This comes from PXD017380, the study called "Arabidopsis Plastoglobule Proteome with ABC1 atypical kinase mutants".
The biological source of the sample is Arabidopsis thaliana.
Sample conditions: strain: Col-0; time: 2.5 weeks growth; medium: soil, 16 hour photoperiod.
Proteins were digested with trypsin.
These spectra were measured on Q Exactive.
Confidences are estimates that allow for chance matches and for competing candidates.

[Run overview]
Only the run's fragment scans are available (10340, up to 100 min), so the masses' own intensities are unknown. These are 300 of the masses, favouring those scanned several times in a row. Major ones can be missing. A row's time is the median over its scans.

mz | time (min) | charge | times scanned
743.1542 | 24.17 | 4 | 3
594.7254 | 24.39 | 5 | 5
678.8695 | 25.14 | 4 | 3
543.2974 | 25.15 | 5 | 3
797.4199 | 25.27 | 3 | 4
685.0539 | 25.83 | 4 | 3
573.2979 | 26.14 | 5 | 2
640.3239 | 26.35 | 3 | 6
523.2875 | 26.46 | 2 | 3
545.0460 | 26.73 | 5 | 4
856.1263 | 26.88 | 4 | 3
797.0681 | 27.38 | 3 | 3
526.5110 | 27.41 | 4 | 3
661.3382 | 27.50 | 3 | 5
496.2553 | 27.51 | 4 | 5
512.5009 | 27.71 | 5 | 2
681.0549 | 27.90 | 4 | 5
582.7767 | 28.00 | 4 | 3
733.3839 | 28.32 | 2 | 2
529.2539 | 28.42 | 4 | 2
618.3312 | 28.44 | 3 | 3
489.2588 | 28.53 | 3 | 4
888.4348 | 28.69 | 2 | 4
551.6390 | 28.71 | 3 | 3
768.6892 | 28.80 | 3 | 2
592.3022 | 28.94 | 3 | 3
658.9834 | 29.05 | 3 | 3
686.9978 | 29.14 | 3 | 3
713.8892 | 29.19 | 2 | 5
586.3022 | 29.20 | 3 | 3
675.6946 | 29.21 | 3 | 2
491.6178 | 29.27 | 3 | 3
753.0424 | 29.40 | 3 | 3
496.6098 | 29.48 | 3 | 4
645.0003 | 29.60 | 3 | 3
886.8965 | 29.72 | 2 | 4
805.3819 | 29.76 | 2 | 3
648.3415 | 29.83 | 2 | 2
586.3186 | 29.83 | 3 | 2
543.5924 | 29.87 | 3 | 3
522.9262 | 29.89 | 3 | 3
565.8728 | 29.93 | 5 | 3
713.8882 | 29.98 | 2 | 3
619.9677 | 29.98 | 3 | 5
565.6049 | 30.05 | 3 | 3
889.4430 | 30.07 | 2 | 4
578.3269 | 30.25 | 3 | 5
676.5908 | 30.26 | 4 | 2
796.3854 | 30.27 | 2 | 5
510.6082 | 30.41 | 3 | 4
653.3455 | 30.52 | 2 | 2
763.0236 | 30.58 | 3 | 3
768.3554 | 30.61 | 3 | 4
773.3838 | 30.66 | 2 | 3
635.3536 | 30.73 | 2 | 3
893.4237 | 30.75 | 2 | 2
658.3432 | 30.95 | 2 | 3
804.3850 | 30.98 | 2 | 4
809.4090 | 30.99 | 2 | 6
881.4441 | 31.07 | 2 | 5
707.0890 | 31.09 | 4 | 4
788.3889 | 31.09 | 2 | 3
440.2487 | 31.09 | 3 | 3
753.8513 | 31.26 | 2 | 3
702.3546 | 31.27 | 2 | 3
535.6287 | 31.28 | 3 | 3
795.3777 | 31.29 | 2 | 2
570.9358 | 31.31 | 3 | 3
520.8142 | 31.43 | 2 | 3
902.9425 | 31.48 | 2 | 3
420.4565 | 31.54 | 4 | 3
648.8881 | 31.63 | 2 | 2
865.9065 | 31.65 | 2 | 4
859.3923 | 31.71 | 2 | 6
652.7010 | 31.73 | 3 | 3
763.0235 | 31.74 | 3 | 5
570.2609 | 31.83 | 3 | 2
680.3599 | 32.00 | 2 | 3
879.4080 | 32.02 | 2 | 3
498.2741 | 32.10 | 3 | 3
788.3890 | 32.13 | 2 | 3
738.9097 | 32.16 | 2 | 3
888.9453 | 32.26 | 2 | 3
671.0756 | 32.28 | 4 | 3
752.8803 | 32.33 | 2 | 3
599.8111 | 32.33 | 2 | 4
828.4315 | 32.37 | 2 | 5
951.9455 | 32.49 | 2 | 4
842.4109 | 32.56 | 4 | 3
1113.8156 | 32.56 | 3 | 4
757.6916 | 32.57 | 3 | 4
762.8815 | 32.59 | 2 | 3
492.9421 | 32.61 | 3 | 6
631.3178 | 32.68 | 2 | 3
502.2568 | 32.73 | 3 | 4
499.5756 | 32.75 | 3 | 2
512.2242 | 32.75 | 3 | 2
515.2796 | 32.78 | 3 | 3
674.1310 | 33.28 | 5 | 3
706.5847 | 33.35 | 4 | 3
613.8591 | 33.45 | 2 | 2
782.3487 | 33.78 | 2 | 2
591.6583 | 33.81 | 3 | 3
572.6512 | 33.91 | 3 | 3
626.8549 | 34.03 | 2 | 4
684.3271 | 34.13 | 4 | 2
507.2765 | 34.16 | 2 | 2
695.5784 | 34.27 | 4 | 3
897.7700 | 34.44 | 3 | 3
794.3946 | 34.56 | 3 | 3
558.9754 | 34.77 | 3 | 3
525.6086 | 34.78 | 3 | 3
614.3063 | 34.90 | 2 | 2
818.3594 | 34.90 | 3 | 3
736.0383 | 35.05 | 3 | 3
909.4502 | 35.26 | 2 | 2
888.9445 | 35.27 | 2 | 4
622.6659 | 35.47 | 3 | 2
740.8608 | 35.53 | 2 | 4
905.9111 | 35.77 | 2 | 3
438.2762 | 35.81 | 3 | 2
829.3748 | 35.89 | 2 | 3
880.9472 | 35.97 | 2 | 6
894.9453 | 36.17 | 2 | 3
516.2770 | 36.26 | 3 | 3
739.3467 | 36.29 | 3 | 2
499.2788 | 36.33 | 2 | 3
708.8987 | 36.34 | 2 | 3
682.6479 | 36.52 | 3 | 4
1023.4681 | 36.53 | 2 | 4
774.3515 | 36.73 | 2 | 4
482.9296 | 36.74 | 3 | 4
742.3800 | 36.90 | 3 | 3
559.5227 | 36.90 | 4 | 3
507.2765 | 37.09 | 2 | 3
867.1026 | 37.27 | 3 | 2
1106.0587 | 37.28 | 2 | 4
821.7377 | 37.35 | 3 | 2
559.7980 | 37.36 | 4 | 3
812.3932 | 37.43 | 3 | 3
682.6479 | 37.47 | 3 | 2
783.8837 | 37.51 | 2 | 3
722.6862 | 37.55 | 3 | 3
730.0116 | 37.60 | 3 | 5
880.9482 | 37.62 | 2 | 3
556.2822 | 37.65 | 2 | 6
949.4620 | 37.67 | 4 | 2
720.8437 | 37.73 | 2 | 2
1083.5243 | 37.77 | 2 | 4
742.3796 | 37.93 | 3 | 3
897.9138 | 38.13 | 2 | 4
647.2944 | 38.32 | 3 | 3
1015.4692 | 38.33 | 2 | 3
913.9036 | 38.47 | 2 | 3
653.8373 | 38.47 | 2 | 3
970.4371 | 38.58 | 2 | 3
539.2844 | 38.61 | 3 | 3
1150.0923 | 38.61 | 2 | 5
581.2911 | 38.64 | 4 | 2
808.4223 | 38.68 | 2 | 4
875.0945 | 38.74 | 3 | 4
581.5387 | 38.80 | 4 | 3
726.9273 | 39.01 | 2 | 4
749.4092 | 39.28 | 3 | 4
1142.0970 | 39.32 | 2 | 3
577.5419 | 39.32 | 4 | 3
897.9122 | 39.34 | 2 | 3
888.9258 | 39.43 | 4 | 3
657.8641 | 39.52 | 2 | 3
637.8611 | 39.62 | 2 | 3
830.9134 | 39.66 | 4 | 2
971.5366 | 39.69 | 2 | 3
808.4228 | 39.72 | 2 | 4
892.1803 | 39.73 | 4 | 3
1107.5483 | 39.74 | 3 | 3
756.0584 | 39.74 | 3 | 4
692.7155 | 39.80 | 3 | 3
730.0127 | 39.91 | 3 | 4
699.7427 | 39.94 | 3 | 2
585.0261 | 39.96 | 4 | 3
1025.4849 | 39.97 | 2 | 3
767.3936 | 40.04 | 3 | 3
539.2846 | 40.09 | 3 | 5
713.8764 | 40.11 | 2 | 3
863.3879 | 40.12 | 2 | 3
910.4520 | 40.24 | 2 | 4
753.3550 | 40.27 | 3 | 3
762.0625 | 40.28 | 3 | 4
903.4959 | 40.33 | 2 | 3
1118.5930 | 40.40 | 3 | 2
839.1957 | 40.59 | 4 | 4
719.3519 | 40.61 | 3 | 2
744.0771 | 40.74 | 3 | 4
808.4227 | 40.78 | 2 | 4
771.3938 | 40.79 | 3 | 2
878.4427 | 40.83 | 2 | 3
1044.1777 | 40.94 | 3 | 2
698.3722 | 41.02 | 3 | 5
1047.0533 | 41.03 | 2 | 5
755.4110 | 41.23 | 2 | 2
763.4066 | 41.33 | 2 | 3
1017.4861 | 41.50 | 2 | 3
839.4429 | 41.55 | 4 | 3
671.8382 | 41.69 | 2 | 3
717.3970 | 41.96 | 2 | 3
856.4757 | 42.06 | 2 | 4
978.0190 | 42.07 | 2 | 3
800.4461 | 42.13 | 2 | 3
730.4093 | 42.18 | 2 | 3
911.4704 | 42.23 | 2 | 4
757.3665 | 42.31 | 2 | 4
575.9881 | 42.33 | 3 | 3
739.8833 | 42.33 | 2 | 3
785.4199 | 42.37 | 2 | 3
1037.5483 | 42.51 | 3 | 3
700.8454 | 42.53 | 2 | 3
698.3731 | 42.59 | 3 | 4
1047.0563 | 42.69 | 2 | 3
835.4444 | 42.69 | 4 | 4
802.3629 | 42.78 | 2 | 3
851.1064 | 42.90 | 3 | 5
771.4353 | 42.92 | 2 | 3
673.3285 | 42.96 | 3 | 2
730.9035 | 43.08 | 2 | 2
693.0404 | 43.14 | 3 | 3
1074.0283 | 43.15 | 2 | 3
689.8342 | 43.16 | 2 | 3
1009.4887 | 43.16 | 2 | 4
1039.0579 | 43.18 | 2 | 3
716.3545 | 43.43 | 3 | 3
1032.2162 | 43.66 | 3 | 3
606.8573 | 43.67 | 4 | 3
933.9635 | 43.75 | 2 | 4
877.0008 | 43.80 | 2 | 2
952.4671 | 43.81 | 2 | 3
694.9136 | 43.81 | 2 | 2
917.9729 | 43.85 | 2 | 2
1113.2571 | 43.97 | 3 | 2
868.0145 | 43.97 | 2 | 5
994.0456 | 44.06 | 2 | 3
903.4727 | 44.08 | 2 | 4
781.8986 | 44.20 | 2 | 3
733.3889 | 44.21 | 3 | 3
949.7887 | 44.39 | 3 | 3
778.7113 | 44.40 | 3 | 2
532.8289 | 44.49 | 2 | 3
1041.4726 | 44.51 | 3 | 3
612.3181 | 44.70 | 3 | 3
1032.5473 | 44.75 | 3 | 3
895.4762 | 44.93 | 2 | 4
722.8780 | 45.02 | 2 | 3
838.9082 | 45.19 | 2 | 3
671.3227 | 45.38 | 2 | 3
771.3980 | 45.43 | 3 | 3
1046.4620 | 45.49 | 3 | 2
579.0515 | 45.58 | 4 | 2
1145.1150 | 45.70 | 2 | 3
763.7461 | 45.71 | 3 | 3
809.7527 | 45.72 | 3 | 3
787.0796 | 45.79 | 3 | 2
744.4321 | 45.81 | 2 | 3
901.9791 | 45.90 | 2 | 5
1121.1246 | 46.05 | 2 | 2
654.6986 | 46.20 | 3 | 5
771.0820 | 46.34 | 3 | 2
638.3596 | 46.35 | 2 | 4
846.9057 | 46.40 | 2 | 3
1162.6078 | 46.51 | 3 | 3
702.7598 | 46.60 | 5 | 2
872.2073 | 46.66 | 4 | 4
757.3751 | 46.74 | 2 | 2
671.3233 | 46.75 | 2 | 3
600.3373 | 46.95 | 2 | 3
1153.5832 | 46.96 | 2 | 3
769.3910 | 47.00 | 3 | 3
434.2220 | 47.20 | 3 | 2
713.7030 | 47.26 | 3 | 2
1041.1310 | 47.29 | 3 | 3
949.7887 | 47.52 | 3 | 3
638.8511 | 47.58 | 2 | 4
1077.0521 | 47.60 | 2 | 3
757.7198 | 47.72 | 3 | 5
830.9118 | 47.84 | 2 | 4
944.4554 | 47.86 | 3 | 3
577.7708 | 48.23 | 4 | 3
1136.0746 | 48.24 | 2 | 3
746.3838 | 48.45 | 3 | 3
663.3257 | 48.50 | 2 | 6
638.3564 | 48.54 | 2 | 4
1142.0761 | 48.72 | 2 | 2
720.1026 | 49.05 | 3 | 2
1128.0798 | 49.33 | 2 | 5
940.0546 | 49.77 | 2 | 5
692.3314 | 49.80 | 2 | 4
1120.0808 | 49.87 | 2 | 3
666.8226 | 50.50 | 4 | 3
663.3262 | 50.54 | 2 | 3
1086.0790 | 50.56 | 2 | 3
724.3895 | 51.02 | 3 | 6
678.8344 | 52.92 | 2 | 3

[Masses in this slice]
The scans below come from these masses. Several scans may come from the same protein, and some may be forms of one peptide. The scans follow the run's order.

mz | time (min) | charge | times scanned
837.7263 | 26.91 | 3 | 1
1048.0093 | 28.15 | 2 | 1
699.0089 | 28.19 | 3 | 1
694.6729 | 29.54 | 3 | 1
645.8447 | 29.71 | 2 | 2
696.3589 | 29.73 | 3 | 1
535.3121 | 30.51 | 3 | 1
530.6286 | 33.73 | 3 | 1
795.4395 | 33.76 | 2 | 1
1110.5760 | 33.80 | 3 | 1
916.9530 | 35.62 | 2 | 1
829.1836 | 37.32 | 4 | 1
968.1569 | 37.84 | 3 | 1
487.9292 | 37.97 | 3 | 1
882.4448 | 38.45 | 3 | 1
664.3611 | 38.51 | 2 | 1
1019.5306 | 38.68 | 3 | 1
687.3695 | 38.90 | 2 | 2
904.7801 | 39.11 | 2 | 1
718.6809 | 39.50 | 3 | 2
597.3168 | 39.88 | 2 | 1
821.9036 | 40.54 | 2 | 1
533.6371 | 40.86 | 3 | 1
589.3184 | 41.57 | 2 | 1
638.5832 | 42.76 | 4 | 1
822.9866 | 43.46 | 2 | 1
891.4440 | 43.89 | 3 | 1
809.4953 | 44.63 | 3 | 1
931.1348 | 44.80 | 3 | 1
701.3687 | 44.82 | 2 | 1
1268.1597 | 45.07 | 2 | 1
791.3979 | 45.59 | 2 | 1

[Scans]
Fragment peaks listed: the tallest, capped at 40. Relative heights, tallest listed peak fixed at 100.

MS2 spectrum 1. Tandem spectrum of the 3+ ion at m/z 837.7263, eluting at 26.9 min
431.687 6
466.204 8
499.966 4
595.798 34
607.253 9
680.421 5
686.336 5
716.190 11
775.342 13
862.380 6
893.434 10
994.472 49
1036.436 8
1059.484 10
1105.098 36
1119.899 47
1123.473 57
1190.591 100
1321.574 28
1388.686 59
Assignment: RM[Oxidation]ESSPASSSSPTPVTDSSADSLAK
How sure: 90%
Fragment matches:
y12: 1190.591
y14: 1388.686
b11: 1123.473
y10: 994.472
y12^2: 595.798
b13: 1321.574
b7: 775.342
y9: 893.434
b5: 607.253
b9-18^2: 466.204
b10: 1036.436
b8: 862.380
b8^2: 431.687
y14-17^2: 686.336

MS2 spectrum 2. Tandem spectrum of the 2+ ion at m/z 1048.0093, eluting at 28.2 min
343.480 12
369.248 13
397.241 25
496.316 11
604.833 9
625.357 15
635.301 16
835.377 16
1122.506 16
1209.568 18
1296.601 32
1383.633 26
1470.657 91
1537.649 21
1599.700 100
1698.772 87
Assignment: VPTVVESSSSSTVEASNSAEK
How sure: 90%
Fragment matches:
y16: 1599.700
y15: 1470.657
y17: 1698.772
y13: 1296.601
y14: 1383.633
b4: 397.241
y12: 1209.568
y6: 635.301
y8: 835.377
y11: 1122.506
b6: 625.357
a4: 369.248
b5: 496.316

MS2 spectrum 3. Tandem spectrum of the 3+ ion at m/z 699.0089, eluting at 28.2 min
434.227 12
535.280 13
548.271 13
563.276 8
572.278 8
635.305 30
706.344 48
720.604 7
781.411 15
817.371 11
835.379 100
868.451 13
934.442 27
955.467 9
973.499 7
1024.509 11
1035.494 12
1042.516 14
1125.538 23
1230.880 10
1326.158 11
Assignment: VPTVVESSSSSTVEASNSAEK
How sure: 90%
Fragment matches:
y8: 835.379
y7: 706.344
y6: 635.305
y9: 934.442
b8-18: 781.411
b11-18: 1042.516
y5: 548.271
b9-18: 868.451
y4: 434.227
y10: 1035.494
y8-18: 817.371
b10-18: 955.467
b10: 973.499

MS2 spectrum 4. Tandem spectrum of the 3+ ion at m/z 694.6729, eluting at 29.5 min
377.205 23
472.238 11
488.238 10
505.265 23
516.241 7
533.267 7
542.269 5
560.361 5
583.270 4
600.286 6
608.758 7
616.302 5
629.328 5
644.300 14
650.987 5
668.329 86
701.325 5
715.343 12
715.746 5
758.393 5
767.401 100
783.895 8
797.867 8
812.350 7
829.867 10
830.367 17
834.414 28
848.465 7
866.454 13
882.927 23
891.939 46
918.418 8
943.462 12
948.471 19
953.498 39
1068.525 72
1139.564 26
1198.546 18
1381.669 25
Assignment: DAIDTK[Carbamidomethyl]NQADSVVYQTEK
How sure: 90%
Fragment matches:
y6: 767.401
y5: 668.329
y9: 1068.525
y15^2: 891.939
y8: 953.498
y14^2: 834.414
y10: 1139.564
y12: 1381.669
y15-18^2: 882.927
y4: 505.265
y3: 377.205
y16^2: 948.471
b11-18: 1198.546
b8: 943.462
y4-17: 488.238
y13^2: 783.895
y7-18: 848.465
int DTK[Carbamidomethyl]N: 516.241

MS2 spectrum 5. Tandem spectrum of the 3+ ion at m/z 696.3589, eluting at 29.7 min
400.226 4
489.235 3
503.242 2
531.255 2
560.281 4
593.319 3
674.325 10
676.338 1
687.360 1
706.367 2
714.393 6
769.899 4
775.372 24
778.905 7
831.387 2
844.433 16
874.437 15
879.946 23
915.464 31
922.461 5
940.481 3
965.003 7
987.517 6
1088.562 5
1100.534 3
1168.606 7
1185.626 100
Assignment: SAVAAMEGGKPTIVTNAEGQR
How sure: 99%
Fragment matches:
y11: 1185.626
y18^2: 915.464
y7: 775.372
y17^2: 879.946
y16^2: 844.433
y8: 874.437
y6: 674.325
y15^2: 778.905
y19^2: 965.003
y11-17: 1168.606
y9: 987.517
y14^2: 714.393
y10: 1088.562
b5: 400.226
y5: 560.281
y15-18^2: 769.899
y4: 489.235
b12: 1100.534
y11^2: 593.319
b6: 531.255

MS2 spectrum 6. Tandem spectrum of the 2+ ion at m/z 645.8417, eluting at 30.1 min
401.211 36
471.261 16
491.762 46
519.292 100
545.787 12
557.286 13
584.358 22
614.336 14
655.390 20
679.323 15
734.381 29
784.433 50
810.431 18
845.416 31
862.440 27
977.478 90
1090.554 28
Assignment: VTLDQSQPFQK
How sure: 99%
Fragment matches:
y4: 519.292
y8: 977.478
y7-17: 845.416
y6: 734.381
y9: 1090.554
y7: 862.440
b5: 557.286
y9^2: 545.787

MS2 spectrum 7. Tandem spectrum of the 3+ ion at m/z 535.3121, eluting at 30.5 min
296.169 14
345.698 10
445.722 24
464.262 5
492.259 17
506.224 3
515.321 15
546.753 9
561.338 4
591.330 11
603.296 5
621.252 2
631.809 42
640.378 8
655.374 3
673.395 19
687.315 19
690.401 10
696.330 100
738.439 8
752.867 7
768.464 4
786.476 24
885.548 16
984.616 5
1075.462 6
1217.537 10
Assignment: GAPVSAHVVIGTPGTLK
How sure: 99%
Fragment matches:
y8: 786.476
y7: 673.395
int PVSAH: 492.259
y9: 885.548
y5: 515.321
int PVSAHV: 591.330
y13^2: 640.378
y15^2: 738.439
y10: 984.616
y8-18: 768.464
y11^2: 561.338

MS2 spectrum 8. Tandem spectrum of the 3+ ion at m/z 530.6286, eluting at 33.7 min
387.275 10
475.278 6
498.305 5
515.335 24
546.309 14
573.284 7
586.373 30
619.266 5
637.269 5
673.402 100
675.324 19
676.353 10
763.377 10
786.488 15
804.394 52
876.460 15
Assignment: KQFAAEEISAQVLR
How sure: 90%
Fragment matches:
y6: 673.402
b7: 804.394
y5: 586.373
y4: 515.335
y7: 786.488
b5: 546.309
y3: 387.275
y4-17: 498.305

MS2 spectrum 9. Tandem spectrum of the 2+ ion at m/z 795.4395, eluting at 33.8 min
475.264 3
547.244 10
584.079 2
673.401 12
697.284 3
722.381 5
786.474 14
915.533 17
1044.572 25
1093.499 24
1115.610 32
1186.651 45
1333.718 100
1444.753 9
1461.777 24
Assignment: KQFAAEEISAQVLR
How sure: 99%
Fragment matches:
y12: 1333.718
y11: 1186.651
y10: 1115.610
y9: 1044.572
y13: 1461.777
y8: 915.533
y6: 673.401
y13-17: 1444.753
y13-18^2: 722.381
b4: 475.264

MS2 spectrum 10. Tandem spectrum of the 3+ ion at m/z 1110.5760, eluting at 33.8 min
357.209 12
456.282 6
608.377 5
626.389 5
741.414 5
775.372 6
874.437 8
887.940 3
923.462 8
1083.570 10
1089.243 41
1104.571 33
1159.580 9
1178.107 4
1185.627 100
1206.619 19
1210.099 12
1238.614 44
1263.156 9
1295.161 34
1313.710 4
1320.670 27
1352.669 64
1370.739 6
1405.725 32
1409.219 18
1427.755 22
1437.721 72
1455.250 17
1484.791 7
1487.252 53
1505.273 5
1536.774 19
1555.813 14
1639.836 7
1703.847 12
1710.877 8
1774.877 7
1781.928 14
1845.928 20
Against scan 5, this peptide measures about 1242.65 Da heavier. Shared peaks include that scan's y7, y8 and y11. Shifted by that mass, divided by the ion's charge: that scan's y18^2 to 1536.774 (y31^2 here).
Assignment: EKVVGIDLGTTNSAVAAM[Oxidation]EGGKPTIVTNAEGQR
How sure: 99%
Fragment matches:
y11: 1185.627
y29^2: 1437.721
y27^2: 1352.669
y30^2: 1487.252
y25^2: 1238.614
parent-64^3: 1089.243
y26^2: 1295.161
parent-18^3: 1104.571
y29-64^2: 1405.725
y27-64^2: 1320.670
y14: 1427.755
y18: 1845.928
y25-64^2: 1206.619
y31^2: 1536.774
y28^2: 1409.219
y30-64^2: 1455.250
b16: 1555.813
y24^2: 1210.099
y16: 1703.847
b3: 357.209
y23^2: 1159.580
y26-64^2: 1263.156
y17-64: 1710.877
y18^2: 923.462
y8: 874.437
y17: 1774.877
b15: 1484.791
y16-64: 1639.836
b4: 456.282
y13: 1370.739
y7: 775.372
b7: 741.414
b31-18^2: 1505.273
b6: 626.389
b6-18: 608.377
y24-64^2: 1178.107
y12: 1313.710
y17^2: 887.940

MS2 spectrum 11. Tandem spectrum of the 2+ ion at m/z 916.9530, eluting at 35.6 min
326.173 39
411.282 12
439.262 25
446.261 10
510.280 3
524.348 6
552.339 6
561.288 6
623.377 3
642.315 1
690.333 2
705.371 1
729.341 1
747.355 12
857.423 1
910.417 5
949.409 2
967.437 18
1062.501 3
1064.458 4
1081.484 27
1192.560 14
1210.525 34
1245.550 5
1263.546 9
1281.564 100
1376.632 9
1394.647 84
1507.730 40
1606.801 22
Assignment: PEVIIAENGYGEDLGEK
How sure: 99%
Fragment matches:
y12: 1281.564
y13: 1394.647
y14: 1507.730
b3: 326.173
y11: 1210.525
y10: 1081.484
b4: 439.262
y15: 1606.801
y9: 967.437
y7: 747.355
y4: 446.261
y12-18: 1263.546
y13-18: 1376.632
y5: 561.288
b5: 552.339
a5: 524.348
y8: 910.417
y10-17: 1064.458
b6: 623.377
y6: 690.333
y7-18: 729.341

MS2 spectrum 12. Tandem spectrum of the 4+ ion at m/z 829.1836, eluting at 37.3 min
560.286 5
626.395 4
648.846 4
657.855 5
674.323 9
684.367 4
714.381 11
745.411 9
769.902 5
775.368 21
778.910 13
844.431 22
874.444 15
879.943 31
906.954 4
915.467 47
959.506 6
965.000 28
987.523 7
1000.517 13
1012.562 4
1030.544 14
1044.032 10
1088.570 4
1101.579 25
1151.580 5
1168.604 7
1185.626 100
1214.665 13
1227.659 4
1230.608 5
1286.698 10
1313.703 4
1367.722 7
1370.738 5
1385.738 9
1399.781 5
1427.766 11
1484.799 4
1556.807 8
Relative to scan 10, this peptide measures about 16.00 Da lighter. The peaks in common include that scan's b6, b15, y7, y8, y11, y12, y13 and y14. Moved by the same mass, divided by the ion's charge: that scan's y17^2 to 879.943, y18^2 to 915.467, y23^2 to 1151.580, y25^2 to 1230.608.
Assignment: EKVVGIDLGTTNSAVAAMEGGKPTIVTNAEGQR
How sure: 99%
Fragment matches:
y11: 1185.626
y18^2: 915.467
y17^2: 879.943
y19^2: 965.000
y16^2: 844.431
y7: 775.368
y8: 874.444
y15^2: 778.910
y20^2: 1000.517
y14: 1427.766
y14^2: 714.381
y21^2: 1044.032
b14: 1385.738
y6: 674.323
y15: 1556.807
y11-17: 1168.604
b14-18: 1367.722
y9: 987.523
b16-17^2: 769.902
y25^2: 1230.608
y13: 1370.738
y5: 560.286
b13^2: 657.855
y23^2: 1151.580
y10: 1088.570
b6: 626.395
b13-18^2: 648.846
y12: 1313.703
b14-18^2: 684.367
y18-17^2: 906.954
b15: 1484.799
b12: 1227.659
b10: 1012.562

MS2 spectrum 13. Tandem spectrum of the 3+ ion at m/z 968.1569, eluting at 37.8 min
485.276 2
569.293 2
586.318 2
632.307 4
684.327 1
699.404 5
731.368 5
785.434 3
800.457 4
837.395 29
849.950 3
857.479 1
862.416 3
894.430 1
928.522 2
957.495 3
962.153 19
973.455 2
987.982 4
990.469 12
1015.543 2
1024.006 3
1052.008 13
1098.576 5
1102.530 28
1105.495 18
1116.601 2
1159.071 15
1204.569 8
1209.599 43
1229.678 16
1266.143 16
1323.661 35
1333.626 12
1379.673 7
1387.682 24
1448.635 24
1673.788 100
Assignment: KQDITITGASTLPKDEVDQMVQEAER
How sure: 99%
Fragment matches:
y14: 1673.788
y22^2: 1209.599
y24^2: 1323.661
y14^2: 837.395
y20^2: 1102.530
y25^2: 1387.682
y12: 1448.635
parent-18^3: 962.153
y9: 1105.495
y23^2: 1266.143
b12: 1229.678
y21^2: 1159.071
y19^2: 1052.008
y11: 1333.626
y8: 990.469
y10: 1204.569
b11-18: 1098.576
b6: 699.404
y6: 731.368
y5: 632.307
y17^2: 987.982
b7: 800.457
y7: 862.416
b15^2: 785.434
b16^2: 849.950
b5-17: 569.293
b11: 1116.601
b4: 485.276
b10: 1015.543
b9: 928.522
b5: 586.318
y8-17: 973.455
b8: 857.479
int PKDEVD: 684.327

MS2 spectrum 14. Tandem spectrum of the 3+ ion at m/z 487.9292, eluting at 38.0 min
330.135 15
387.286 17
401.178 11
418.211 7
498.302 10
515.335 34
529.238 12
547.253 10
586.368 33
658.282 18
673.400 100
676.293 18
Against scan 8, this peptide measures about 128.10 Da lighter. Recurring here: scan 8's y4, y5 and y6. Moved by the same mass: scan 8's b5 to 418.211 (b4 here), b7 to 676.293 (b6 here).
Assignment: QFAAEEISAQVLR
How sure: 99%
Fragment matches:
y6: 673.400
y4: 515.335
y5: 586.368
b6-18: 658.282
b6: 676.293
b5-18: 529.238
b4-17: 401.178
y4-17: 498.302
b5: 547.253
b4: 418.211

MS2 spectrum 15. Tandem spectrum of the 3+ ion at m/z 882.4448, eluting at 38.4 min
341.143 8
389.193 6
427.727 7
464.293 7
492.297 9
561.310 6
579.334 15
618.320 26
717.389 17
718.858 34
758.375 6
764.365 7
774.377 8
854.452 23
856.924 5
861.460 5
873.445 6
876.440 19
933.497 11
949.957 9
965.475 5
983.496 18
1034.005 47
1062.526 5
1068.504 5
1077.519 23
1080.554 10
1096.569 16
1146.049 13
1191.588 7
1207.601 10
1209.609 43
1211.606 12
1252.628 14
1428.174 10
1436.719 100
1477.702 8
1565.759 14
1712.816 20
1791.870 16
Assignment: IGIAHSPAWFEPQDLEHVGGSIER
How sure: 99%
Fragment matches:
y13: 1436.719
y18^2: 1034.005
b11: 1209.609
y13^2: 718.858
y6: 618.320
y19^2: 1077.519
y8: 854.452
y15: 1712.816
parent-18^3: 876.440
y9: 983.496
y7: 717.389
b16: 1791.870
y10: 1096.569
b6: 579.334
y14: 1565.759
y20^2: 1146.049
y11: 1211.606
b9: 933.497
b10: 1080.554
y16^2: 949.957
b5: 492.297
y14-18^2: 774.377
b11-18: 1191.588
y8^2: 427.727
y5: 561.310
y15^2: 856.924
b20-18^2: 1062.526
y9-18: 965.475
y19-18^2: 1068.504

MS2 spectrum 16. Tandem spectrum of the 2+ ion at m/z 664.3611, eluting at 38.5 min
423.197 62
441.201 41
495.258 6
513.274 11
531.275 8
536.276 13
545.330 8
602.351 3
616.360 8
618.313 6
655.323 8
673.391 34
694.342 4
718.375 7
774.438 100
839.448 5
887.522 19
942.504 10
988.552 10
Assignment: [Gln->pyro-Glu]-QDITITGASTLPK
How sure: 99%
Fragment matches:
y8: 774.438
b4: 441.201
y7: 673.391
y9: 887.522
b5-18: 536.276
y10: 988.552
y5: 545.330
b6: 655.323
y6: 616.360
b7-18: 694.342

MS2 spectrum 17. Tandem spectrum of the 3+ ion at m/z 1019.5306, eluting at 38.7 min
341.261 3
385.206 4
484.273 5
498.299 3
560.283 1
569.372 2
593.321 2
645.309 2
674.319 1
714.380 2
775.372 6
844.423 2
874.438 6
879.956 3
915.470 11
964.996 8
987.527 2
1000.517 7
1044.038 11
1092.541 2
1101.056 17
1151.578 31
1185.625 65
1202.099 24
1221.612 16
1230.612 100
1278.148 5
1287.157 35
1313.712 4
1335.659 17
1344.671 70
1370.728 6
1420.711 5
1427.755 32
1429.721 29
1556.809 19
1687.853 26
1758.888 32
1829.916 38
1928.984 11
Relative to scan 12, the neutral mass is about 257.14 Da lighter. Recurring here: that scan's y16^2, y17^2, y18^2, y19^2, y20^2, y21^2, y23^2 and y25^2.
Assignment: VVGIDLGTTNSAVAAMEGGKPTIVTNAEGQR
How sure: 99%
Fragment matches:
y25^2: 1230.612
y27^2: 1344.671
y11: 1185.625
y18: 1829.916
y26^2: 1287.157
y17: 1758.888
y14: 1427.755
y23^2: 1151.578
y29^2: 1429.721
y16: 1687.853
y24^2: 1202.099
y15: 1556.809
y27-18^2: 1335.659
y22^2: 1101.056
y25-18^2: 1221.612
y19: 1928.984
y18^2: 915.470
y21^2: 1044.038
y19^2: 964.996
y20^2: 1000.517
y8: 874.438
y7: 775.372
y13: 1370.728
y26-18^2: 1278.148
y29-18^2: 1420.711
b5: 484.273
y12: 1313.712
int VGID: 385.206
y17^2: 879.956
y22-17^2: 1092.541
y16^2: 844.423
y14^2: 714.380
y9: 987.527
y11^2: 593.321
y5: 560.283
y6: 674.319

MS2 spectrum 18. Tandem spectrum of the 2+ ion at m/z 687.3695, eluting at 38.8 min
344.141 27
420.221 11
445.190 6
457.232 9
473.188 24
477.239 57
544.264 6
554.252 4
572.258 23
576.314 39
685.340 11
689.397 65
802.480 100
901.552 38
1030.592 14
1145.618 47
Assignment: DIDEVILVGGSTR
How sure: 99%
Fragment matches:
y8: 802.480
y7: 689.397
y5: 477.239
y11: 1145.618
y6: 576.314
y9: 901.552
b3: 344.141
b4: 473.188
b5: 572.258
y10: 1030.592
b6: 685.340
y4: 420.221
int IDEV: 457.232
a5: 544.264
a4: 445.190
b5-18: 554.252

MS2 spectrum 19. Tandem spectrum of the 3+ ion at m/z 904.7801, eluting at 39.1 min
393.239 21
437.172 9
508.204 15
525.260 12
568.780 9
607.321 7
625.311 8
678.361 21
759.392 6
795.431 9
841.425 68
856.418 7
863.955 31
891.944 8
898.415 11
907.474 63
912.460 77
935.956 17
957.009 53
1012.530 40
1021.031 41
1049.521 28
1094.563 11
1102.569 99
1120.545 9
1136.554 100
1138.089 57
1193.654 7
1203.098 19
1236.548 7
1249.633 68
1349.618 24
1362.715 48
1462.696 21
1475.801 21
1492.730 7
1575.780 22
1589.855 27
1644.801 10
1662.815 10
Assignment: no confident match

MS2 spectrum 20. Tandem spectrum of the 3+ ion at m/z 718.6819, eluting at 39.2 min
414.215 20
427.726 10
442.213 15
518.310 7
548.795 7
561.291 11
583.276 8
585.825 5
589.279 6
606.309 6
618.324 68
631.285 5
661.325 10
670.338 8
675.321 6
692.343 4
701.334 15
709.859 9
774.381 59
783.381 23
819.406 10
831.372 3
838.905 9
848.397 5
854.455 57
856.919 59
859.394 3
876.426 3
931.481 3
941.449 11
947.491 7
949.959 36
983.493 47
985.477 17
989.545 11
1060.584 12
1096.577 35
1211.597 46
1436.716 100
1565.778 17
Against scan 15, the neutral mass is about 491.29 Da lighter. The peaks in common include scan 15's y8^2, y9, y10, y11, y13, y14, y15^2 and y16^2. Shifted by that mass: scan 15's b9 to 442.213 (b4 here), b10 to 589.279 (b5 here).
Assignment: SPAWFEPQDLEHVGGSIER
How sure: 99%
Fragment matches:
y13: 1436.716
y6: 618.324
y14-18^2: 774.381
y15^2: 856.919
y8: 854.455
y9: 983.493
y11: 1211.597
y16^2: 949.959
y10: 1096.577
y14^2: 783.381
a4: 414.215
y17^2: 985.477
y14: 1565.778
b4: 442.213
y16-17^2: 941.449
y5: 561.291
y8^2: 427.726
y12-18^2: 661.325
y13-18^2: 709.859
y12^2: 670.338
int PQDLE: 583.276
y10^2: 548.795
b5: 589.279
y11^2: 606.309
y15-17^2: 848.397

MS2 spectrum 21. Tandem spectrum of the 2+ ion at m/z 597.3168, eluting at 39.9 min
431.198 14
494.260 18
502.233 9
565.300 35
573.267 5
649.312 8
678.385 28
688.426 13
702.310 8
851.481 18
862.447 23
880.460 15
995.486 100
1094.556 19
Assignment: VVDW[Oxidation]LAAEFK
How sure: 90%
Fragment matches:
y8: 995.486
y5: 565.300
y6: 678.385
y7-18: 862.447
y9: 1094.556
y4: 494.260
y7: 880.460
int DW[Oxidation]LA: 502.233

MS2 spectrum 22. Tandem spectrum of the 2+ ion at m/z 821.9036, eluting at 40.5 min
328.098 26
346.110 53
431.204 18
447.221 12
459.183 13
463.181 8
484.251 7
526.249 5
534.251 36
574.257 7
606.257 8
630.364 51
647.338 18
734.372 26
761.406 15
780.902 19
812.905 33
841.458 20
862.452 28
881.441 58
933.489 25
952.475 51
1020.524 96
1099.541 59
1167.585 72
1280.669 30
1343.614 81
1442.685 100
Assignment: TVVDEFAFSISGENK
How sure: 99%
Fragment matches:
y13: 1442.685
y12: 1343.614
y10: 1099.541
y8: 881.441
y9: 952.475
y5: 534.251
parent-18^2: 812.905
y7: 734.372
y6: 647.338
y4: 447.221
int DEFA: 463.181
b5-18: 526.249

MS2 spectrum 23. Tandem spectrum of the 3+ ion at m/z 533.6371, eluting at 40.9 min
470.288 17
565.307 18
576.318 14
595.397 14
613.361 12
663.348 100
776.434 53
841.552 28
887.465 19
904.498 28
Assignment: IGLVSPQQISAWATK
How sure: 90%
Fragment matches:
y6: 663.348
y7: 776.434
y8: 904.498
y8-17: 887.465
y10^2: 565.307
y5: 576.318

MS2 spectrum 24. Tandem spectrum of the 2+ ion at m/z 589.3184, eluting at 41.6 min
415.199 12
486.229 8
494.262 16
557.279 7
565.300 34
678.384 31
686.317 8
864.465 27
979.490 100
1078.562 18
Compared with scan 21, the neutral mass is about 16.00 Da lighter. Shared peaks include that scan's y4, y5 and y6. Moved by the same mass: scan 21's y7 to 864.465, y8 to 979.490, y9 to 1078.562.
Assignment: VVDWLAAEFK
How sure: 99%
Fragment matches:
y8: 979.490
y5: 565.300
y6: 678.384
y7: 864.465
y9: 1078.562
y4: 494.262
int DWL: 415.199

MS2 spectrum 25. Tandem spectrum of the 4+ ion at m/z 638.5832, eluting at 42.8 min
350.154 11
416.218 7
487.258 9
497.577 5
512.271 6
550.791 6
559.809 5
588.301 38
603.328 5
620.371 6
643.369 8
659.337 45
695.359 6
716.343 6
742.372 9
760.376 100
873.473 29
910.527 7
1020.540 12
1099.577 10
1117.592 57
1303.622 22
Assignment: IELSSLTQTNM[Oxidation]SLPFITATADGPK
How sure: 90%
Fragment matches:
y11: 1117.592
y7: 659.337
y6: 588.301
y9: 873.473
b12-18: 1303.622
y10: 1020.540
y11-18: 1099.577
y5: 487.258
y8-18: 742.372
b6: 643.369
y4: 416.218
y11-17^2: 550.791
b5-18: 512.271

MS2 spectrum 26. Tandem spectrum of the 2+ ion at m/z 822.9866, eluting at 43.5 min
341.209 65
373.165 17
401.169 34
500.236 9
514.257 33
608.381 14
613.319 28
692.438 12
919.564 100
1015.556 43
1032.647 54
Assignment: DDGILVIPTLPAVPPK
How sure: 90%
Fragment matches:
y9: 919.564
y10: 1032.647
b4: 401.169
b5: 514.257
b6: 613.319
y6: 608.381

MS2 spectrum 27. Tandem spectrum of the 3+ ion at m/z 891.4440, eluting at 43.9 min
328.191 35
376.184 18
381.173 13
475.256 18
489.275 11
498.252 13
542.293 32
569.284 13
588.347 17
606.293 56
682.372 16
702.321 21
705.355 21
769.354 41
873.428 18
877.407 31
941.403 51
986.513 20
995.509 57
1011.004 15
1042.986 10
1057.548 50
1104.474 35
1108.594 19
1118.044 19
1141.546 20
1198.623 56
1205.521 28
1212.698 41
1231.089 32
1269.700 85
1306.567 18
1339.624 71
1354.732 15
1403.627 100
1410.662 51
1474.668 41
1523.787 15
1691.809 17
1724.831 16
Assignment: VLDFILGW[Trp->Kynurenin]HLAPTTYGDYPQSM[Oxidation]K
How sure: 75%
Competing matches: VLDFILGW[Trp->Kynurenin]HLAPTTYGDYP[Oxidation]QSMK, 10%
Too few site-determining ions to place the modification firmly.
Fragment matches (best match):
y12: 1403.627
b11: 1269.700
y12-64: 1339.624
y5: 606.293
y8: 941.403
y13-64: 1410.662
y13: 1474.668
y6: 769.354
b3: 328.191
y9: 1104.474
y5-64: 542.293
y8-64: 877.407
y10: 1205.521
y6-64: 705.355
y12^2: 702.321
b4: 475.256
y11: 1306.567
b5: 588.347
int LGW[Trp->Kynurenin]H: 498.252
int LDFI: 489.275
y18^2: 1042.986

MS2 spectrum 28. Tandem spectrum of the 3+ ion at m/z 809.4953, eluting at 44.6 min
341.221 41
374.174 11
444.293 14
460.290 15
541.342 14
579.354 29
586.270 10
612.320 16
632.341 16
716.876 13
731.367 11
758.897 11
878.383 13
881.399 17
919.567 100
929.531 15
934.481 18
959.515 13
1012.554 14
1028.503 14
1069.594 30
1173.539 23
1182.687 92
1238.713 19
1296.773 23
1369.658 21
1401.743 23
Assignment: VAIGSLLKDDGILVIPTLPAVPPK
How sure: 90%
Fragment matches:
y9: 919.567
b12: 1182.687
b4: 341.221
b11: 1069.594
int PTLPAV: 579.354
y9^2: 460.290
b6: 541.342
b10: 1012.554

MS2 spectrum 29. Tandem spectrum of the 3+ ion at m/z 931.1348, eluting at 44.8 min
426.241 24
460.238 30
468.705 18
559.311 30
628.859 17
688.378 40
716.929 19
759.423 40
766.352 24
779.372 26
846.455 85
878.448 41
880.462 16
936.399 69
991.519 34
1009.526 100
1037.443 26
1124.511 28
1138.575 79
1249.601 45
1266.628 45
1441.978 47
Assignment: FLLDTVQTM[Oxidation]YPSLQEYSSIVTDPK
How sure: 90%
Fragment matches:
y9: 1009.526
y8: 846.455
y10: 1138.575
y11: 1266.628
y11-17: 1249.601
y7: 759.423
y9-18: 991.519
y4: 460.238
y5: 559.311

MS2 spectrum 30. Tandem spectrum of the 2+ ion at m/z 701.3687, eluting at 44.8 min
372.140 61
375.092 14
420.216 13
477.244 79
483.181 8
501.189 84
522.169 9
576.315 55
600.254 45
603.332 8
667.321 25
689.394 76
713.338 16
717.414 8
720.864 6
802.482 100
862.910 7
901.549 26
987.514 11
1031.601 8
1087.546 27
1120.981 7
Compared with scan 18, the neutral mass is about 28.00 Da heavier. Recurring here: scan 18's y4, y5, y6, y7, y8 and y9. Shifted by that mass: that scan's b3 to 372.140, b4 to 501.189, b5 to 600.254, b6 to 713.338.
Assignment: [Formyl]-DIDEVILVGGSTR
How sure: 85%
Fragment matches:
y8: 802.482
b4: 501.189
y5: 477.244
y7: 689.394
b3: 372.140
y6: 576.315
b5: 600.254
y9: 901.549
b6: 713.338
y4: 420.216
b4-18: 483.181

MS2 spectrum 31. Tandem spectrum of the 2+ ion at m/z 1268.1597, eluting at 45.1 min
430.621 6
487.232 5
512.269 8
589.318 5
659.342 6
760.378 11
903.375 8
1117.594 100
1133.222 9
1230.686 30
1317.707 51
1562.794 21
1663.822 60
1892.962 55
Assignment: IELSSLTQTNMSLPFITATADGPK
How sure: 90%
Fragment matches:
y11: 1117.594
y16: 1663.822
y18: 1892.962
y13: 1317.707
y12: 1230.686
y15: 1562.794
y8: 760.378
b5-18: 512.269
y7: 659.342

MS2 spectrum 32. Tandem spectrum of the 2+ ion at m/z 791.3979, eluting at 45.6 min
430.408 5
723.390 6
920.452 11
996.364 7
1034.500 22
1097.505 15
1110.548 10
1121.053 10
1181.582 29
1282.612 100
Assignment: WITFNEPWVFSR
How sure: 90%
Fragment matches:
y10: 1282.612
y9: 1181.582
y8: 1034.500
y7: 920.452

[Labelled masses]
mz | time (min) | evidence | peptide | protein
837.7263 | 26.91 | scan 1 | RM[Oxidation]ESSPASSSSPTPVTDSSADSLAK | Selenoprotein O (A0A178U9F5)
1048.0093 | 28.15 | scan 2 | VPTVVESSSSSTVEASNSAEK | RH38
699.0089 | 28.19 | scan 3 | VPTVVESSSSSTVEASNSAEK | RH38
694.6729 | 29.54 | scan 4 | DAIDTK[Carbamidomethyl]NQADSVVYQTEK | HSP70-6 (or a close relative)
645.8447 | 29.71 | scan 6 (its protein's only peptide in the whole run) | VTLDQSQPFQK | STT3B (rests on one peptide)
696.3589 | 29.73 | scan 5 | SAVAAMEGGKPTIVTNAEGQR | HSP70-6 (or a close relative)
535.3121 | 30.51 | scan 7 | GAPVSAHVVIGTPGTLK | RH38
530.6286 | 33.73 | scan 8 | KQFAAEEISAQVLR | HSP70-6 (or a close relative)
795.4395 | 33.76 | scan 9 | KQFAAEEISAQVLR | HSP70-6 (or a close relative)
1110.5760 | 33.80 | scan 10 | EKVVGIDLGTTNSAVAAM[Oxidation]EGGKPTIVTNAEGQR | HSP70-6 (or a close relative)
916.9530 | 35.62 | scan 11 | PEVIIAENGYGEDLGEK | BGLU18
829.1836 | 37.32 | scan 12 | EKVVGIDLGTTNSAVAAMEGGKPTIVTNAEGQR | HSP70-6 (or a close relative)
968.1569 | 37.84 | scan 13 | KQDITITGASTLPKDEVDQMVQEAER | HSP70-6
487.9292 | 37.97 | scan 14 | QFAAEEISAQVLR | HSP70-6 (or a close relative)
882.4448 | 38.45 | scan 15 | IGIAHSPAWFEPQDLEHVGGSIER | BGLU18
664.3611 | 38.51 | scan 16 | [Gln->pyro-Glu]-QDITITGASTLPK | HSP70-6 (or a close relative)
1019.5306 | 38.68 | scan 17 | VVGIDLGTTNSAVAAMEGGKPTIVTNAEGQR | HSP70-6 (or a close relative)
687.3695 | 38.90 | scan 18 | DIDEVILVGGSTR | HSP70-6 (or a close relative)
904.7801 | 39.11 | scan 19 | unknown | -
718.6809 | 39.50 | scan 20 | SPAWFEPQDLEHVGGSIER | BGLU18
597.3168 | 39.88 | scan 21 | VVDW[Oxidation]LAAEFK | HSP70-6
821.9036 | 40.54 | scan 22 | TVVDEFAFSISGENK | OEP64
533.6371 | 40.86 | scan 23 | IGLVSPQQISAWATK | rpoC1
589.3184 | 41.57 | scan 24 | VVDWLAAEFK | HSP70-6
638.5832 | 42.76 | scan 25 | IELSSLTQTNM[Oxidation]SLPFITATADGPK | HSP70-6 (or a close relative)
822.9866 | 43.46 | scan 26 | DDGILVIPTLPAVPPK | OEP64
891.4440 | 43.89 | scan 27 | VLDFILGW[Trp->Kynurenin]HLAPTTYGDYPQSM[Oxidation]K (site uncertain) | BGLU18
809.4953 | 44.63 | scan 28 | VAIGSLLKDDGILVIPTLPAVPPK | OEP64
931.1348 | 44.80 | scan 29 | FLLDTVQTM[Oxidation]YPSLQEYSSIVTDPK | OEP64
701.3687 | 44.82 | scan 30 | [Formyl]-DIDEVILVGGSTR | HSP70-6 (or a close relative)
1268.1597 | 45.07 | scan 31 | IELSSLTQTNMSLPFITATADGPK | HSP70-6 (or a close relative)
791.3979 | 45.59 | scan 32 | WITFNEPWVFSR | BGLU18 (or a close relative)

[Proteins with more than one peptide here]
- Scans 2, 3 and 7: 2 peptides of DEAD-box ATP-dependent RNA helicase 38 (RH38, Q93ZG7). These scans cover residues 8-28 and 210-226 of its 496 residues.
- Scans 4, 5, 8, 9, 10, 12, 13, 14, 16, 17, 18, 21, 24, 25, 30 and 31: 11 peptides of Heat shock 70 kDa protein 6, chloroplastic (HSP70-6, Q9STW6). These scans cover residues 78-110, 184-197, 307-316, 342-365, 404-416, 567-592 and 602-619 of its 718 residues. 9 of the peptides could also come from a close relative.
- Scans 11, 15, 20, 27 and 32: 5 peptides of Beta-D-glucopyranosyl abscisate beta-glucosidase (BGLU18, Q9SE50). These scans cover residues 202-213, 275-321 and 416-432 of its 528 residues. 1 of the peptides could also come from a close relative.
- Scans 22, 26, 28 and 29: 4 peptides of Outer envelope protein 64, chloroplastic (OEP64, Q9LVH5). These scans cover residues 111-125, 361-384 and 439-462 of its 589 residues.